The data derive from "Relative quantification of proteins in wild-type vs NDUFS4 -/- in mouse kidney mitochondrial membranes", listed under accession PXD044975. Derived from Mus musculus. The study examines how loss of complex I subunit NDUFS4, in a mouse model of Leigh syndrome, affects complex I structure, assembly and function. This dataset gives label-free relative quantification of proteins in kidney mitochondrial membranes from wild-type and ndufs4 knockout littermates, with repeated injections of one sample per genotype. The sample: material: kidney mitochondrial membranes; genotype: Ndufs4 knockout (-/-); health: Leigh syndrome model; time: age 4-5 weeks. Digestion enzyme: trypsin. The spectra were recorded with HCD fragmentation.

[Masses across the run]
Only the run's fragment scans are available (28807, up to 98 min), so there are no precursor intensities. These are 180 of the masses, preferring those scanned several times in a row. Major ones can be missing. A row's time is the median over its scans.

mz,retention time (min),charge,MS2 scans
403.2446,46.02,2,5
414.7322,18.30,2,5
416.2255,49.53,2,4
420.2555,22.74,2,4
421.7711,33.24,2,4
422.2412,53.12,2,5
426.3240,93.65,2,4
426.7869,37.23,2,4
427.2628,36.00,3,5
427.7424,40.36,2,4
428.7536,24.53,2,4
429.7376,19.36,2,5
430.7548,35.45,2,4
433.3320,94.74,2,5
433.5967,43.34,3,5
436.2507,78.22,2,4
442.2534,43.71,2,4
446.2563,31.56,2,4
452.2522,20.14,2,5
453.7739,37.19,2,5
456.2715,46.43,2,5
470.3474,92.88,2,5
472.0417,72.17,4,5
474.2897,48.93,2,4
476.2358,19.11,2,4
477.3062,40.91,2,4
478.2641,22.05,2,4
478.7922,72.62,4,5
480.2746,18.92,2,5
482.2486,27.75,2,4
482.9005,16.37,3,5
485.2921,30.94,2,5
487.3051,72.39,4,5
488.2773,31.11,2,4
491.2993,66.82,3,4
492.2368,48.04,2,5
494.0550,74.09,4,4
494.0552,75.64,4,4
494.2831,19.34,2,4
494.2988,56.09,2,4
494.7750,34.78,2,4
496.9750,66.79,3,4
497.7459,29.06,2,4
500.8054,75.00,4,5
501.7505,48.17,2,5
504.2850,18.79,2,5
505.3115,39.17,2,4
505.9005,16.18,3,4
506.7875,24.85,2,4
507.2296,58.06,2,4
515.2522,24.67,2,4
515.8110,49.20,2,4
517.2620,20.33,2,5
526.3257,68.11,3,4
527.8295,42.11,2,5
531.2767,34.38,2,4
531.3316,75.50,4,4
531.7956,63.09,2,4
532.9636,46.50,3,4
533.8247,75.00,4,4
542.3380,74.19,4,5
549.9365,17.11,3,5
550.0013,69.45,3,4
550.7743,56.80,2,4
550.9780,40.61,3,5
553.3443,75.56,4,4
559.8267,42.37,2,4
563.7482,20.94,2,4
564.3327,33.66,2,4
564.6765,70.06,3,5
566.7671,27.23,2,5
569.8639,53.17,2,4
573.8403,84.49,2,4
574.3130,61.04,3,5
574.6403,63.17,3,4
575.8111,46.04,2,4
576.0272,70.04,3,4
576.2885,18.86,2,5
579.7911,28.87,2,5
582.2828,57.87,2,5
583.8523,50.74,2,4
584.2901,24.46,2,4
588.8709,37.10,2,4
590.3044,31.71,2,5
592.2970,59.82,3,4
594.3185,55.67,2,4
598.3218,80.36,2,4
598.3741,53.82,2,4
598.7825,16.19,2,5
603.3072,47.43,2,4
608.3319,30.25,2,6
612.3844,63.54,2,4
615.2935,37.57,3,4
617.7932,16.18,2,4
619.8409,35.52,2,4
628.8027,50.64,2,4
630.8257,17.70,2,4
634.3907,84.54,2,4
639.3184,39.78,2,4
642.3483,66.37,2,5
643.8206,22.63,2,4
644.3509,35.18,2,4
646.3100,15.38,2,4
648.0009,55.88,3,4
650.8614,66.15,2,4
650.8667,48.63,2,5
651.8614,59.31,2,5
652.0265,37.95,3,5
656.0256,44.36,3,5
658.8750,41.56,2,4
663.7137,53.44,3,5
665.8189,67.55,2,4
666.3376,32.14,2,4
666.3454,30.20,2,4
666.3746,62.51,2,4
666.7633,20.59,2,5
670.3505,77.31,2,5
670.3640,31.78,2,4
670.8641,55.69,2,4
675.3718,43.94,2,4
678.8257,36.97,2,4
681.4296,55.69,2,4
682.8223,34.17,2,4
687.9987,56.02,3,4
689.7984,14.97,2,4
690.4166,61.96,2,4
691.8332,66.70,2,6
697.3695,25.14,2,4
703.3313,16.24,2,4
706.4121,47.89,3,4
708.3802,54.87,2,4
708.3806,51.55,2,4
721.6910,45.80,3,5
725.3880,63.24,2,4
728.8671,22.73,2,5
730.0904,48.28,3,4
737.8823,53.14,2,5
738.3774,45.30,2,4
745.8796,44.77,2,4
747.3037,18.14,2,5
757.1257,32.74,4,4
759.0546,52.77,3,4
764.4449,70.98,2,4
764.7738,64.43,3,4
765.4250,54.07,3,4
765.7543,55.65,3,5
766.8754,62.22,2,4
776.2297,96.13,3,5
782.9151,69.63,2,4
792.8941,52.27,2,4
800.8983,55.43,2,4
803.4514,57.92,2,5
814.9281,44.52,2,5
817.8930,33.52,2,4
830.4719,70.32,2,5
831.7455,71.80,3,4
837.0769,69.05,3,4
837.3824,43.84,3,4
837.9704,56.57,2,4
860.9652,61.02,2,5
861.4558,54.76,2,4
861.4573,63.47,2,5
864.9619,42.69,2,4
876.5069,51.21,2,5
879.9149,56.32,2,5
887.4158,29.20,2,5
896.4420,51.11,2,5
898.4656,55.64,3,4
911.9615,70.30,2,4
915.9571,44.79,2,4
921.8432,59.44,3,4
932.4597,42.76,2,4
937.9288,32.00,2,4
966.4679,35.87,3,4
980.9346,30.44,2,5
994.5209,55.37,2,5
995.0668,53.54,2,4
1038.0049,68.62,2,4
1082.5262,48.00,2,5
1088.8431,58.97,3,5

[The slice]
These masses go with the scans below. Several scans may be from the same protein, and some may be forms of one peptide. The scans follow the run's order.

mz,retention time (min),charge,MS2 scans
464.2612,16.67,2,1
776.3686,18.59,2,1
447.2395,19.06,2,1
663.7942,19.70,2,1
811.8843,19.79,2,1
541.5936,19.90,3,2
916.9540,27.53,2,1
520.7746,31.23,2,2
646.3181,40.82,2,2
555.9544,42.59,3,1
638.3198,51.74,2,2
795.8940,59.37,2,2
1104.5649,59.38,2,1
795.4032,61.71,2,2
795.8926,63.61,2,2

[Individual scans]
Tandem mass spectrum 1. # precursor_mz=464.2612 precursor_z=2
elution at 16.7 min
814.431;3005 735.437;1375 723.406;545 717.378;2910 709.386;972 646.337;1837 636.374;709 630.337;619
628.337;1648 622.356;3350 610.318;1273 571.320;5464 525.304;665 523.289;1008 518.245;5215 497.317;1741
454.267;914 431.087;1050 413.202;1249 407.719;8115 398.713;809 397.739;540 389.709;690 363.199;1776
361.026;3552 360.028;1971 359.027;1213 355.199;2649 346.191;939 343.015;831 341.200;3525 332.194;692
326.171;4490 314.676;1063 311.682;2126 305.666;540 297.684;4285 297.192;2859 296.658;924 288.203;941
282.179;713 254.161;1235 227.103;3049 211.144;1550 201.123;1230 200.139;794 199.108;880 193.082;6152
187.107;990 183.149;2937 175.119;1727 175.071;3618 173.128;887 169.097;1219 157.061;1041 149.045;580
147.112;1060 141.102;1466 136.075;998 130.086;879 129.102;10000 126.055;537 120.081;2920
Best candidate: LPAKPEVSS
How sure: 99%
From: Trifunctional enzyme subunit alpha, mitochondrial (Hadha, Q8BMS1)
Assignments:
175.071  y2-H2O
183.149  a2
193.082  y2
211.144  b2
282.179  b3
297.192  internal PAK
326.171  internal PEV
355.199  internal KPE
398.713  y8-H2O^2+
407.719  y8^2+
413.202  internal PEVS
454.267  internal KPEV
518.245  y5
523.289  internal PAKPE
622.356  internal PAKPEV
636.374  b6
646.337  y6
717.378  y7
735.437  b7
814.431  y8

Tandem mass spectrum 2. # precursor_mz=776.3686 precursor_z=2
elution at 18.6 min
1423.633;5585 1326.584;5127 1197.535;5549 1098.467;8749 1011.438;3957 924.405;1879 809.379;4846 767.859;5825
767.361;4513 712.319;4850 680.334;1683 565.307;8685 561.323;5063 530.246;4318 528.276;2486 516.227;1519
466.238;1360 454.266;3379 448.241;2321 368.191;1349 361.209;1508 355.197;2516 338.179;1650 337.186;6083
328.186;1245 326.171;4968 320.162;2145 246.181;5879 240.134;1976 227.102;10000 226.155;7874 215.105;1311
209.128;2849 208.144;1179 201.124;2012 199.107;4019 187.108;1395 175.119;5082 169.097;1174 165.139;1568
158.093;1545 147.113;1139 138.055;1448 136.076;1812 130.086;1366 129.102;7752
Best candidate: KPEVSSDEDVQYR
How sure: 99%
From: Trifunctional enzyme subunit alpha, mitochondrial (Hadha, Q8BMS1)
Assignments:
136.076  Imm-Y
158.093  y1-NH3
169.097  internal VS-H2O
175.119  y1
187.108  internal VS
199.107  internal PE-CO
208.144  b2-H2O
209.128  b2-NH3
226.155  b2
227.102  internal PE
326.171  internal PEV
337.186  b3-H2O
338.179  y2
355.197  b3
454.266  b4
466.238  y3
565.307  y4
680.334  y5
712.319  y12^2+
767.361  precursor-H2O^2+
767.859  precursor-NH3^2+
809.379  y6
924.405  y7
1011.438  y8
1098.467  y9
1197.535  y10
1326.584  y11
1423.633  y12

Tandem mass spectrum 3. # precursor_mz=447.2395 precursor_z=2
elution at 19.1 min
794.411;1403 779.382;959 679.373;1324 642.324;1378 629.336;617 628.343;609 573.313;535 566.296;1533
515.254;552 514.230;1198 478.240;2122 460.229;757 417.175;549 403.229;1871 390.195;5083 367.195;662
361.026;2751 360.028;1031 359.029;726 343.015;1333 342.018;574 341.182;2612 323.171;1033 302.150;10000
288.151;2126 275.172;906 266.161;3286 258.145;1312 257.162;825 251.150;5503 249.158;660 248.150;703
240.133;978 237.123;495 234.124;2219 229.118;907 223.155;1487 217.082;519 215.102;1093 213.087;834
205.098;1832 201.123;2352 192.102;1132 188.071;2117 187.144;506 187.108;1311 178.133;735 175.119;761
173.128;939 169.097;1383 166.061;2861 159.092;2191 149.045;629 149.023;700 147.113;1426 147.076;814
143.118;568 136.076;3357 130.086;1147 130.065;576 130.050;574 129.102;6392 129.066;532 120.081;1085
Best candidate: VDLYGAQK
How sure: 95%
From: Trifunctional enzyme subunit alpha, mitochondrial (Hadha, Q8BMS1)
Assignments:
129.102  y1-H2O
130.086  y1-NH3
136.076  Imm-Y
147.113  y1
187.108  a2
215.102  b2
257.162  y2-H2O
258.145  y2-NH3
275.172  y2
403.229  y4
566.296  y5
679.373  y6
794.411  y7

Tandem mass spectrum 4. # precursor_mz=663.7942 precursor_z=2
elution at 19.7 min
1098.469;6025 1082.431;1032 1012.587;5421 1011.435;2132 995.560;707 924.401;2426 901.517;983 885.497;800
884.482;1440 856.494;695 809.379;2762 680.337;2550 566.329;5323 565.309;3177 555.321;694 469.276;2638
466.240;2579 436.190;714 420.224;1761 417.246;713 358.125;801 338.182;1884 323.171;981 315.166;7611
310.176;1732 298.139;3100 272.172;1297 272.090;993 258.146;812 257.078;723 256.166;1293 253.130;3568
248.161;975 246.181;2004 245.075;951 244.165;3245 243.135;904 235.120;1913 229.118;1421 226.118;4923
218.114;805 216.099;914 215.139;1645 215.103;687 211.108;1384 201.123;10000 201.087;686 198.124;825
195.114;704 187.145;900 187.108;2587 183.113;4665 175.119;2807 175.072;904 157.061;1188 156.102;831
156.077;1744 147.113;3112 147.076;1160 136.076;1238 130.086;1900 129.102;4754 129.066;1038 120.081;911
Compared with scan 2, the neutral mass is about 225.15 Da lighter. The peaks in common include scan 2's y2, y3, y4, y5, y6, y7, y8 and y9. Moved by the same mass: scan 2's b4 to 229.118 (b2 here).
Best candidate: EVSSDEDVQYR
How sure: 99%
From: Trifunctional enzyme subunit alpha, mitochondrial (Hadha, Q8BMS1)
Assignments:
136.076  Imm-Y
175.119  y1
201.123  a2
211.108  b2-H2O
229.118  b2
298.139  b3-H2O
338.182  y2
466.240  y3
565.309  y4
680.337  y5
809.379  y6
924.401  y7
1011.435  y8
1098.469  y9

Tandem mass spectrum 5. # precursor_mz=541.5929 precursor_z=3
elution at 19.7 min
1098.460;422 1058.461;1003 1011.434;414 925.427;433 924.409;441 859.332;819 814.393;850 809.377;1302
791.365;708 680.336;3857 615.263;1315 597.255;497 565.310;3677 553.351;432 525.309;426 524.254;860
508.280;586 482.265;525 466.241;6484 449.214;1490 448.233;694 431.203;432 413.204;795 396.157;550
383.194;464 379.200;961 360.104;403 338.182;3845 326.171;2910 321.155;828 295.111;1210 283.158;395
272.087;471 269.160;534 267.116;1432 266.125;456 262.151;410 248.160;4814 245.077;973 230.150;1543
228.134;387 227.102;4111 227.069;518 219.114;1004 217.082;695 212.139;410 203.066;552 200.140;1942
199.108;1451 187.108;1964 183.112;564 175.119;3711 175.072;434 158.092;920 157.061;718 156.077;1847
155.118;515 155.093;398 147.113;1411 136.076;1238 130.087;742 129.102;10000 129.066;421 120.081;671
Relative to scan 2, this peptide measures about 71.03 Da heavier. Shared peaks include scan 2's y2, y3, y4, y5, y6, y7, y8 and y9. Shifted by that mass: scan 2's b4 to 525.309 (b5 here).
Best candidate: AKPEVSSDEDVQYR
How sure: 95%
From: Trifunctional enzyme subunit alpha, mitochondrial (Hadha, Q8BMS1)
Assignments:
136.076  Imm-Y
157.061  internal SS-H2O
158.092  y1-NH3
175.072  internal SS
175.119  y1
183.112  b2-NH3
187.108  internal VS
199.108  internal PE-CO
200.140  b2
203.066  internal SD
217.082  internal DE-CO
227.102  internal PE
228.134  internal VQ
245.077  internal DE
283.158  y4^2+
321.155  y2-NH3
326.171  internal PEV
338.182  y2
360.104  internal DED
413.204  internal PEVS
448.233  y3-H2O
449.214  y3-NH3
466.241  y3
508.280  b5-NH3
525.309  b5
565.310  y4
615.263  internal PEVSSD
680.336  y5
791.365  y6-H2O
809.377  y6
814.393  b8
924.409  y7
925.427  b9-H2O
1011.434  y8
1058.461  b10
1098.460  y9

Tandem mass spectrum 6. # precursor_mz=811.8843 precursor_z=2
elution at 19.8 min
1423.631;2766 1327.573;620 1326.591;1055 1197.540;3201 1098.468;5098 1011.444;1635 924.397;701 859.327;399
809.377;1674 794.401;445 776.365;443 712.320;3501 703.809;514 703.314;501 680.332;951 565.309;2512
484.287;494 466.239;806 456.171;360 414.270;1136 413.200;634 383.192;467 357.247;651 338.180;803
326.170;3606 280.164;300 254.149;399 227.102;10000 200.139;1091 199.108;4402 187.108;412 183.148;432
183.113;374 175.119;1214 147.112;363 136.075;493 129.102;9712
Same neutral mass as scan 5, in a different charge state and at about the same time. Shared peaks include scan 5's y2, y3, y4, y5, y6, y7, y8 and y9.
Best candidate: AKPEVSSDEDVQYR
How sure: 99%
From: Trifunctional enzyme subunit alpha, mitochondrial (Hadha, Q8BMS1)
Assignments:
136.075  Imm-Y
175.119  y1
183.113  b2-NH3
187.108  internal VS
199.108  internal PE-CO
200.139  b2
227.102  internal PE
280.164  b3-NH3
326.170  internal PEV
338.180  y2
413.200  internal PEVS
466.239  y3
565.309  y4
680.332  y5
703.314  y12-H2O^2+
703.809  y12-NH3^2+
712.320  y12^2+
776.365  y13^2+
809.377  y6
924.397  y7
1011.444  y8
1098.468  y9
1197.540  y10
1326.591  y11
1423.631  y12

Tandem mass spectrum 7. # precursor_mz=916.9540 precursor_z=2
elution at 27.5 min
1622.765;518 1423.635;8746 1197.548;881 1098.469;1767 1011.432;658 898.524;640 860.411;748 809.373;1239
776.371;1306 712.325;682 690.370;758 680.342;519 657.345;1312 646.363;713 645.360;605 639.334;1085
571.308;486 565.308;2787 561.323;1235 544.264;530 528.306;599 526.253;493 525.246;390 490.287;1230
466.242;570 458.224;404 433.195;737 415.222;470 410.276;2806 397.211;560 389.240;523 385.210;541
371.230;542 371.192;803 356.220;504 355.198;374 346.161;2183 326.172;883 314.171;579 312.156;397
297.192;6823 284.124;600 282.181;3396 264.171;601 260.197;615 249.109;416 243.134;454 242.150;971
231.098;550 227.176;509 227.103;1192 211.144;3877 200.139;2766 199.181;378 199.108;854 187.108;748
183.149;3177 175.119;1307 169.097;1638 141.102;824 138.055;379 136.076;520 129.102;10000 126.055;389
Against scan 5, this peptide measures about 210.14 Da heavier. Recurring here: scan 5's y1, y3, y4, y5, y6, y8 and y9. Shifted by that mass: that scan's b2 to 410.276 (b4 here).
Best candidate: LPAKPEVSSDEDVQYR
How sure: 99%
From: Trifunctional enzyme subunit alpha, mitochondrial (Hadha, Q8BMS1)
Assignments:
136.076  Imm-Y
141.102  internal PA-CO
169.097  internal PA
175.119  y1
183.149  a2
187.108  internal VS
199.108  internal PE-CO
200.139  internal AK
211.144  b2
227.103  internal PE
264.171  b3-H2O
282.181  b3
297.192  internal PAK
326.172  internal PEV
355.198  internal KPE
410.276  b4
466.242  y3
565.308  y4
680.342  y5
712.325  y12^2+
776.371  y13^2+
809.373  y6
860.411  y15^2+
1011.432  y8
1098.469  y9
1197.548  y10
1423.635  y12
1622.765  y14

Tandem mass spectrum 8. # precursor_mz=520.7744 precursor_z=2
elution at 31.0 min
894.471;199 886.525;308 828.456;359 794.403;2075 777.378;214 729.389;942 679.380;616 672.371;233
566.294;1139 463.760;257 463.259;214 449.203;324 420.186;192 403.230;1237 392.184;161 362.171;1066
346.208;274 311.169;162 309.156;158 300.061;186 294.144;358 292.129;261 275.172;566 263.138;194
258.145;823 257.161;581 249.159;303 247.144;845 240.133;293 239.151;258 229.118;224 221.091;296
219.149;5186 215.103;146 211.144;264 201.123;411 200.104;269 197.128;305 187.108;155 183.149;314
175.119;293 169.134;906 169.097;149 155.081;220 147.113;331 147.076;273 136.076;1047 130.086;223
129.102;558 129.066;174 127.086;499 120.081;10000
Compared with scan 3, this peptide measures about 147.07 Da heavier. Shared peaks include that scan's y1, y2, y4, y5, y6 and y7. Moved by the same mass: scan 3's b2 to 362.171 (b3 here).
Best candidate: FVDLYGAQK
How sure: 99%
From: Trifunctional enzyme subunit alpha, mitochondrial (Hadha, Q8BMS1)
Assignments:
120.081  Imm-F
129.066  internal GA
129.102  y1-H2O
130.086  y1-NH3
136.076  Imm-Y
147.113  y1
187.108  internal VD-CO
200.104  internal AQ
201.123  internal DL-CO
215.103  internal VD
219.149  a2
221.091  internal YG
229.118  internal DL
247.144  b2
257.161  y2-H2O
258.145  y2-NH3
275.172  y2
292.129  internal YGA
346.208  y3
362.171  b3
392.184  internal DLY
403.230  y4
420.186  internal YGAQ
449.203  internal DLYG
566.294  y5
679.380  y6
777.378  y7-NH3
794.403  y7

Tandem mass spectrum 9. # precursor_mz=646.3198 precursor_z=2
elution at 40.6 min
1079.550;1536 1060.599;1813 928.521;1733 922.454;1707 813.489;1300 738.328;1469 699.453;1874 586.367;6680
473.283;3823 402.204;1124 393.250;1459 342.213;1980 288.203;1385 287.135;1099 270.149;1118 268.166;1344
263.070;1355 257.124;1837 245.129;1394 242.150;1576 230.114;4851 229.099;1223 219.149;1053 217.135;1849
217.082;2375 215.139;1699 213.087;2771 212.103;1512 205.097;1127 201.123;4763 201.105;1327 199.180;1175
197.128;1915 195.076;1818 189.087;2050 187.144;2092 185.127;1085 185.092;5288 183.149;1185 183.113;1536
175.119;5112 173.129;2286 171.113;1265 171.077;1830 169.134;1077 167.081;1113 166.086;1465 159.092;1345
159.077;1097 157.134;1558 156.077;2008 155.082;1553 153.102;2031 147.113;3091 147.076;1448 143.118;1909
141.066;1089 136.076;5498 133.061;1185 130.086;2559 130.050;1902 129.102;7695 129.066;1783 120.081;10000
Best candidate: SEM[Oxidation]DNILANLR
How sure: 99%
From: Trifunctional enzyme subunit alpha, mitochondrial (Hadha, Q8BMS1)
Assignments:
175.119  y1
189.087  a2
217.082  b2
288.203  y2
473.283  y4
586.367  y5
699.453  y6
813.489  y7
928.521  y8

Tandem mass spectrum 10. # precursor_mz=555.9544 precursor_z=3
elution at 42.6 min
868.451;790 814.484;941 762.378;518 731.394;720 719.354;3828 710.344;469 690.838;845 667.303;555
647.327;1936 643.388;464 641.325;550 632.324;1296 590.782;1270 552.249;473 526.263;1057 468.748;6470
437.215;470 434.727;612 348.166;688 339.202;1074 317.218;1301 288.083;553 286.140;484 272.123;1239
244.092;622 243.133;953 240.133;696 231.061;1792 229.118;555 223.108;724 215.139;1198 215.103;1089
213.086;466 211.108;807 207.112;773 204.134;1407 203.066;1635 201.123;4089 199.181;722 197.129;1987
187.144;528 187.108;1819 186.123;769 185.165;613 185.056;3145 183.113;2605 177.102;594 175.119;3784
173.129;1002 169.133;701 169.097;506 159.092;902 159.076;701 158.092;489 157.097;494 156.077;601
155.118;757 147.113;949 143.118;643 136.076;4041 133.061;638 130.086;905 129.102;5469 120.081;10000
Best candidate: EVGVDVAQHVAEDLGK
How sure: 99%
From: Trifunctional enzyme subunit alpha, mitochondrial (Hadha, Q8BMS1)
Assignments:
129.102  y1-H2O
130.086  y1-NH3
147.113  y1
186.123  y2-H2O
187.108  y2-NH3
201.123  a2
204.134  y2
211.108  b2-H2O
229.118  b2
286.140  b3
317.218  y3
434.727  y8^2+
632.324  y6
641.325  y12^2+
731.394  y7
868.451  y8

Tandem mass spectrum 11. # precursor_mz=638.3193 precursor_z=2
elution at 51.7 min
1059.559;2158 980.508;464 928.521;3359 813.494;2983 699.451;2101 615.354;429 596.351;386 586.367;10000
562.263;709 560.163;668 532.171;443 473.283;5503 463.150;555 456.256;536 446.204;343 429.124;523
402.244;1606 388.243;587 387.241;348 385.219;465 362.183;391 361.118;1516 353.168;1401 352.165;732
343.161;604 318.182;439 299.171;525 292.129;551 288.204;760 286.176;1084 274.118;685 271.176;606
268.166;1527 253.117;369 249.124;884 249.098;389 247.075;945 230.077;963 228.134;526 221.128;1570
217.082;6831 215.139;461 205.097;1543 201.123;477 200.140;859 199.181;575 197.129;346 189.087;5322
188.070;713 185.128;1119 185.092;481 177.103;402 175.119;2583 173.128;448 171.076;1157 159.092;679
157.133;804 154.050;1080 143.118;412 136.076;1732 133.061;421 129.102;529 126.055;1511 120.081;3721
Relative to scan 9, the neutral mass is about 16.00 Da lighter. Shared peaks include that scan's b2, y1, y2, y4, y5, y6, y7 and y8.
Best candidate: SEMDNILANLR
How sure: 99%
From: Trifunctional enzyme subunit alpha, mitochondrial (Hadha, Q8BMS1)
Assignments:
157.133  internal LA-CO
175.119  y1
185.128  internal LA
189.087  a2
200.140  internal NI-CO
217.082  b2
228.134  internal NI
230.077  internal DN
247.075  internal MD
271.176  y2-NH3
288.204  y2
299.171  internal LAN
343.161  internal DNI
361.118  internal MDN
385.219  y3-NH3
402.244  y3
456.256  y4-NH3
463.150  b4
473.283  y4
560.163  b5-NH3
586.367  y5
699.451  y6
813.494  y7
928.521  y8
1059.559  y9

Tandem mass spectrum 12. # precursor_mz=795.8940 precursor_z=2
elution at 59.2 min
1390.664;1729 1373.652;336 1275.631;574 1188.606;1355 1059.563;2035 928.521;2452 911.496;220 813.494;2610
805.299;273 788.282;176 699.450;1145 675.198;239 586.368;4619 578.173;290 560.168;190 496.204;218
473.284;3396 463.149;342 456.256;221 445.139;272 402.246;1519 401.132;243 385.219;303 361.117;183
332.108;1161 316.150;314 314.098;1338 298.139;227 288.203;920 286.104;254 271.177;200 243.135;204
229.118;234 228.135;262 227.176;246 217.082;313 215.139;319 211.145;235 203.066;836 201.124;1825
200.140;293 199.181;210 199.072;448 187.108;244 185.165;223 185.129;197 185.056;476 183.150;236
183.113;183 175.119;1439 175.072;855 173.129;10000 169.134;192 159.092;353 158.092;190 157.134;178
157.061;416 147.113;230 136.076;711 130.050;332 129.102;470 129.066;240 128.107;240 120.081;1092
Compared with scan 11, this peptide measures about 315.15 Da heavier. Shared peaks include scan 11's y2, y3, y4, y5, y6, y7, y8 and y9.
Best candidate: SLN[Deamidated]SEMDNILANLR
How sure: 99%
From: Trifunctional enzyme subunit alpha, mitochondrial (Hadha, Q8BMS1)
Assignments:
157.134  internal LA-CO
158.092  y1-NH3
173.129  a2
175.072  internal N[Deamidated]S-CO
175.119  y1
183.113  b2-H2O
185.056  internal N[Deamidated]S-H2O
185.129  internal LA
199.072  internal SE-H2O
199.181  internal IL-CO
200.140  internal NI-CO
201.124  b2
203.066  internal N[Deamidated]S
217.082  internal SE
227.176  internal IL
228.135  internal NI
229.118  internal LN[Deamidated]
271.177  y2-NH3
288.203  y2
298.139  b3-H2O
314.098  internal N[Deamidated]SE-H2O
316.150  b3
332.108  internal N[Deamidated]SE
361.117  internal MDN
385.219  y3-NH3
402.246  y3
456.256  y4-NH3
463.149  internal N[Deamidated]SEM
473.284  y4
586.368  y5
699.450  y6
813.494  y7
911.496  y8-NH3
928.521  y8
1059.563  y9
1188.606  y10
1275.631  y11
1390.664  y12

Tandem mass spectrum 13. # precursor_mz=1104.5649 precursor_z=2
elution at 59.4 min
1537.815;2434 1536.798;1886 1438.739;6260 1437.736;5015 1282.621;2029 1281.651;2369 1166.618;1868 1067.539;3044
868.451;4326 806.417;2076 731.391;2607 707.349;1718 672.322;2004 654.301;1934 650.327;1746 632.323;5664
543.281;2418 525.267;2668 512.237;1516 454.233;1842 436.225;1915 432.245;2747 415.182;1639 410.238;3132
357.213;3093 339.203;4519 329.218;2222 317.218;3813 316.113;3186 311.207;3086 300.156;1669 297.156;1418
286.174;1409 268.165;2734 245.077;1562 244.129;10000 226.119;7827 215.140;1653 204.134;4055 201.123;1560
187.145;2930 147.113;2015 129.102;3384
Against scan 10, the neutral mass is about 542.27 Da heavier. Shared peaks include scan 10's y1, y2, y3, y6, y7 and y8.
Best candidate: AATLADEVGVDVAQHVAEDLGK
How sure: 99%
From: Trifunctional enzyme subunit alpha, mitochondrial (Hadha, Q8BMS1)
Assignments:
129.102  y1-H2O
147.113  y1
187.145  internal TL-CO
204.134  y2
215.140  internal TL
226.119  b3-H2O
244.129  b3
245.077  internal DE
268.165  internal ATL-H2O
286.174  internal ATL
300.156  internal LAD
316.113  internal ADE
317.218  y3
329.218  a4
339.203  b4-H2O
357.213  b4
410.238  b5-H2O
415.182  internal ADEV
432.245  y4
525.267  b6-H2O
543.281  b6
632.323  y6
654.301  b7-H2O
672.322  b7
731.391  y7
868.451  y8
1067.539  y10
1166.618  y11
1281.651  y12
1437.736  y14
1438.739  y14 M+1
1536.798  y15
1537.815  y15 M+1

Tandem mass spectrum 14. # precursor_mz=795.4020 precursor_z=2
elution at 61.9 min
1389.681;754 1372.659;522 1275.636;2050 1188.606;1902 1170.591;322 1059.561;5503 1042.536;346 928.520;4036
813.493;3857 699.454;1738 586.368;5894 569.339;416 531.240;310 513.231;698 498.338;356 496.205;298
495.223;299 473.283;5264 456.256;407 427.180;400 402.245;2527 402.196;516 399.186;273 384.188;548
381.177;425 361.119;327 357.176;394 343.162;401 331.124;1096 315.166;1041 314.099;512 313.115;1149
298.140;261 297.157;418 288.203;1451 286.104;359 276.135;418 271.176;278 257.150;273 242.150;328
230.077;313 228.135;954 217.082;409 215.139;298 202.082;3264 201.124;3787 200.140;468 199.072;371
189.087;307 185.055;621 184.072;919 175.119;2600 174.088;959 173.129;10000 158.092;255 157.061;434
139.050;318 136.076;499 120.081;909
Compared with scan 12, the neutral mass is about 0.98 Da lighter. Shared peaks include that scan's y4, y5, y6, y7, y8, y9, y10 and y11. Moved by the same mass: scan 12's b3 to 315.166, y12 to 1389.681.
Best candidate: SLNSEMDNILANLR
How sure: 99%
From: Trifunctional enzyme subunit alpha, mitochondrial (Hadha, Q8BMS1)
Assignments:
158.092  y1-NH3
173.129  a2
174.088  internal NS-CO
175.119  y1
184.072  internal NS-H2O
189.087  internal SE-CO
199.072  internal SE-H2O
200.140  internal LN-CO
201.124  b2
202.082  internal NS
217.082  internal SE
228.135  internal LN
230.077  internal DN
271.176  y2-NH3
288.203  y2
297.157  b3-H2O
298.140  b3-NH3
313.115  internal NSE-H2O
315.166  b3
331.124  internal NSE
343.162  internal DNI
361.119  internal MDN
384.188  b4-H2O
402.196  b4
402.245  y3
456.256  y4-NH3
473.283  y4
513.231  b5-H2O
531.240  b5
569.339  y5-NH3
586.368  y5
699.454  y6
813.493  y7
928.520  y8
1042.536  y9-NH3
1059.561  y9
1170.591  y10-H2O
1188.606  y10
1275.636  y11
1372.659  y12-NH3
1389.681  y12

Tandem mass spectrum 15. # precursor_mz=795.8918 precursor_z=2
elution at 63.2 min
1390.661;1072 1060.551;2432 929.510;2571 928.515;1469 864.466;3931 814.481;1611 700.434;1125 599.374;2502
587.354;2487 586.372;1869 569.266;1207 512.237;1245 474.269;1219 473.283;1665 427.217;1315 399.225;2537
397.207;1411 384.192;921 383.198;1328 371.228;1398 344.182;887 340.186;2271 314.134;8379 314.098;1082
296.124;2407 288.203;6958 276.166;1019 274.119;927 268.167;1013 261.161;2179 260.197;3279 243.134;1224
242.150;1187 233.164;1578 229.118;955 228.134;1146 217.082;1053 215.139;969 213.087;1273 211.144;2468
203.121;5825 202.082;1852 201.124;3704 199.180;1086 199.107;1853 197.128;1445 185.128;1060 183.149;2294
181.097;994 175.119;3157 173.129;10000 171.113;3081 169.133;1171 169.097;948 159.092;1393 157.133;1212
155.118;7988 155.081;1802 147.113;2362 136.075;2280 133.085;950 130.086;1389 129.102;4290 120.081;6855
Same precursor as scan 12, but 4 min later. A modification may sit on another residue here, which would move the fragments between the two sites. Recurring here: that scan's b2, y1, y2 and y12.
Best candidate: SLNSEMDNILAN[Deamidated]LR
How sure: 98%
From: Trifunctional enzyme subunit alpha, mitochondrial (Hadha, Q8BMS1)
Assignments:
173.129  a2
175.119  y1
201.124  b2
288.203  y2
384.192  b4-H2O
399.225  y7-NH3^2+
474.269  y4
587.354  y5
700.434  y6
814.481  y7
929.510  y8
1060.551  y9
1390.661  y12

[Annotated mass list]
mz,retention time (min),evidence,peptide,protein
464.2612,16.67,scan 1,LPAKPEVSS,Hadha
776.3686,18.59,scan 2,KPEVSSDEDVQYR,Hadha
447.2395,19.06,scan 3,VDLYGAQK,Hadha
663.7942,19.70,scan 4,EVSSDEDVQYR,Hadha
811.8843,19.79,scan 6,AKPEVSSDEDVQYR,Hadha
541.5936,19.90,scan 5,AKPEVSSDEDVQYR,Hadha
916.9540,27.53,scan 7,LPAKPEVSSDEDVQYR,Hadha
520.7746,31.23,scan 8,FVDLYGAQK,Hadha
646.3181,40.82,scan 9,SEM[Oxidation]DNILANLR,Hadha
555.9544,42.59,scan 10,EVGVDVAQHVAEDLGK,Hadha
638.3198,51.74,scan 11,SEMDNILANLR,Hadha
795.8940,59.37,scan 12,SLN[Deamidated]SEMDNILANLR,Hadha
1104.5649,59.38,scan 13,AATLADEVGVDVAQHVAEDLGK,Hadha
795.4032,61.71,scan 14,SLNSEMDNILANLR,Hadha
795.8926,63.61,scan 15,SLNSEMDNILAN[Deamidated]LR,Hadha

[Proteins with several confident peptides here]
- Scans 1, 2, 3, 4, 5, 6, 7, 8, 9, 10, 11, 12, 13, 14 and 15: 11 peptides of Trifunctional enzyme subunit alpha, mitochondrial (Hadha, Q8BMS1). These scans cover residues 584-605, 647-676 and 720-728 of its 763 residues.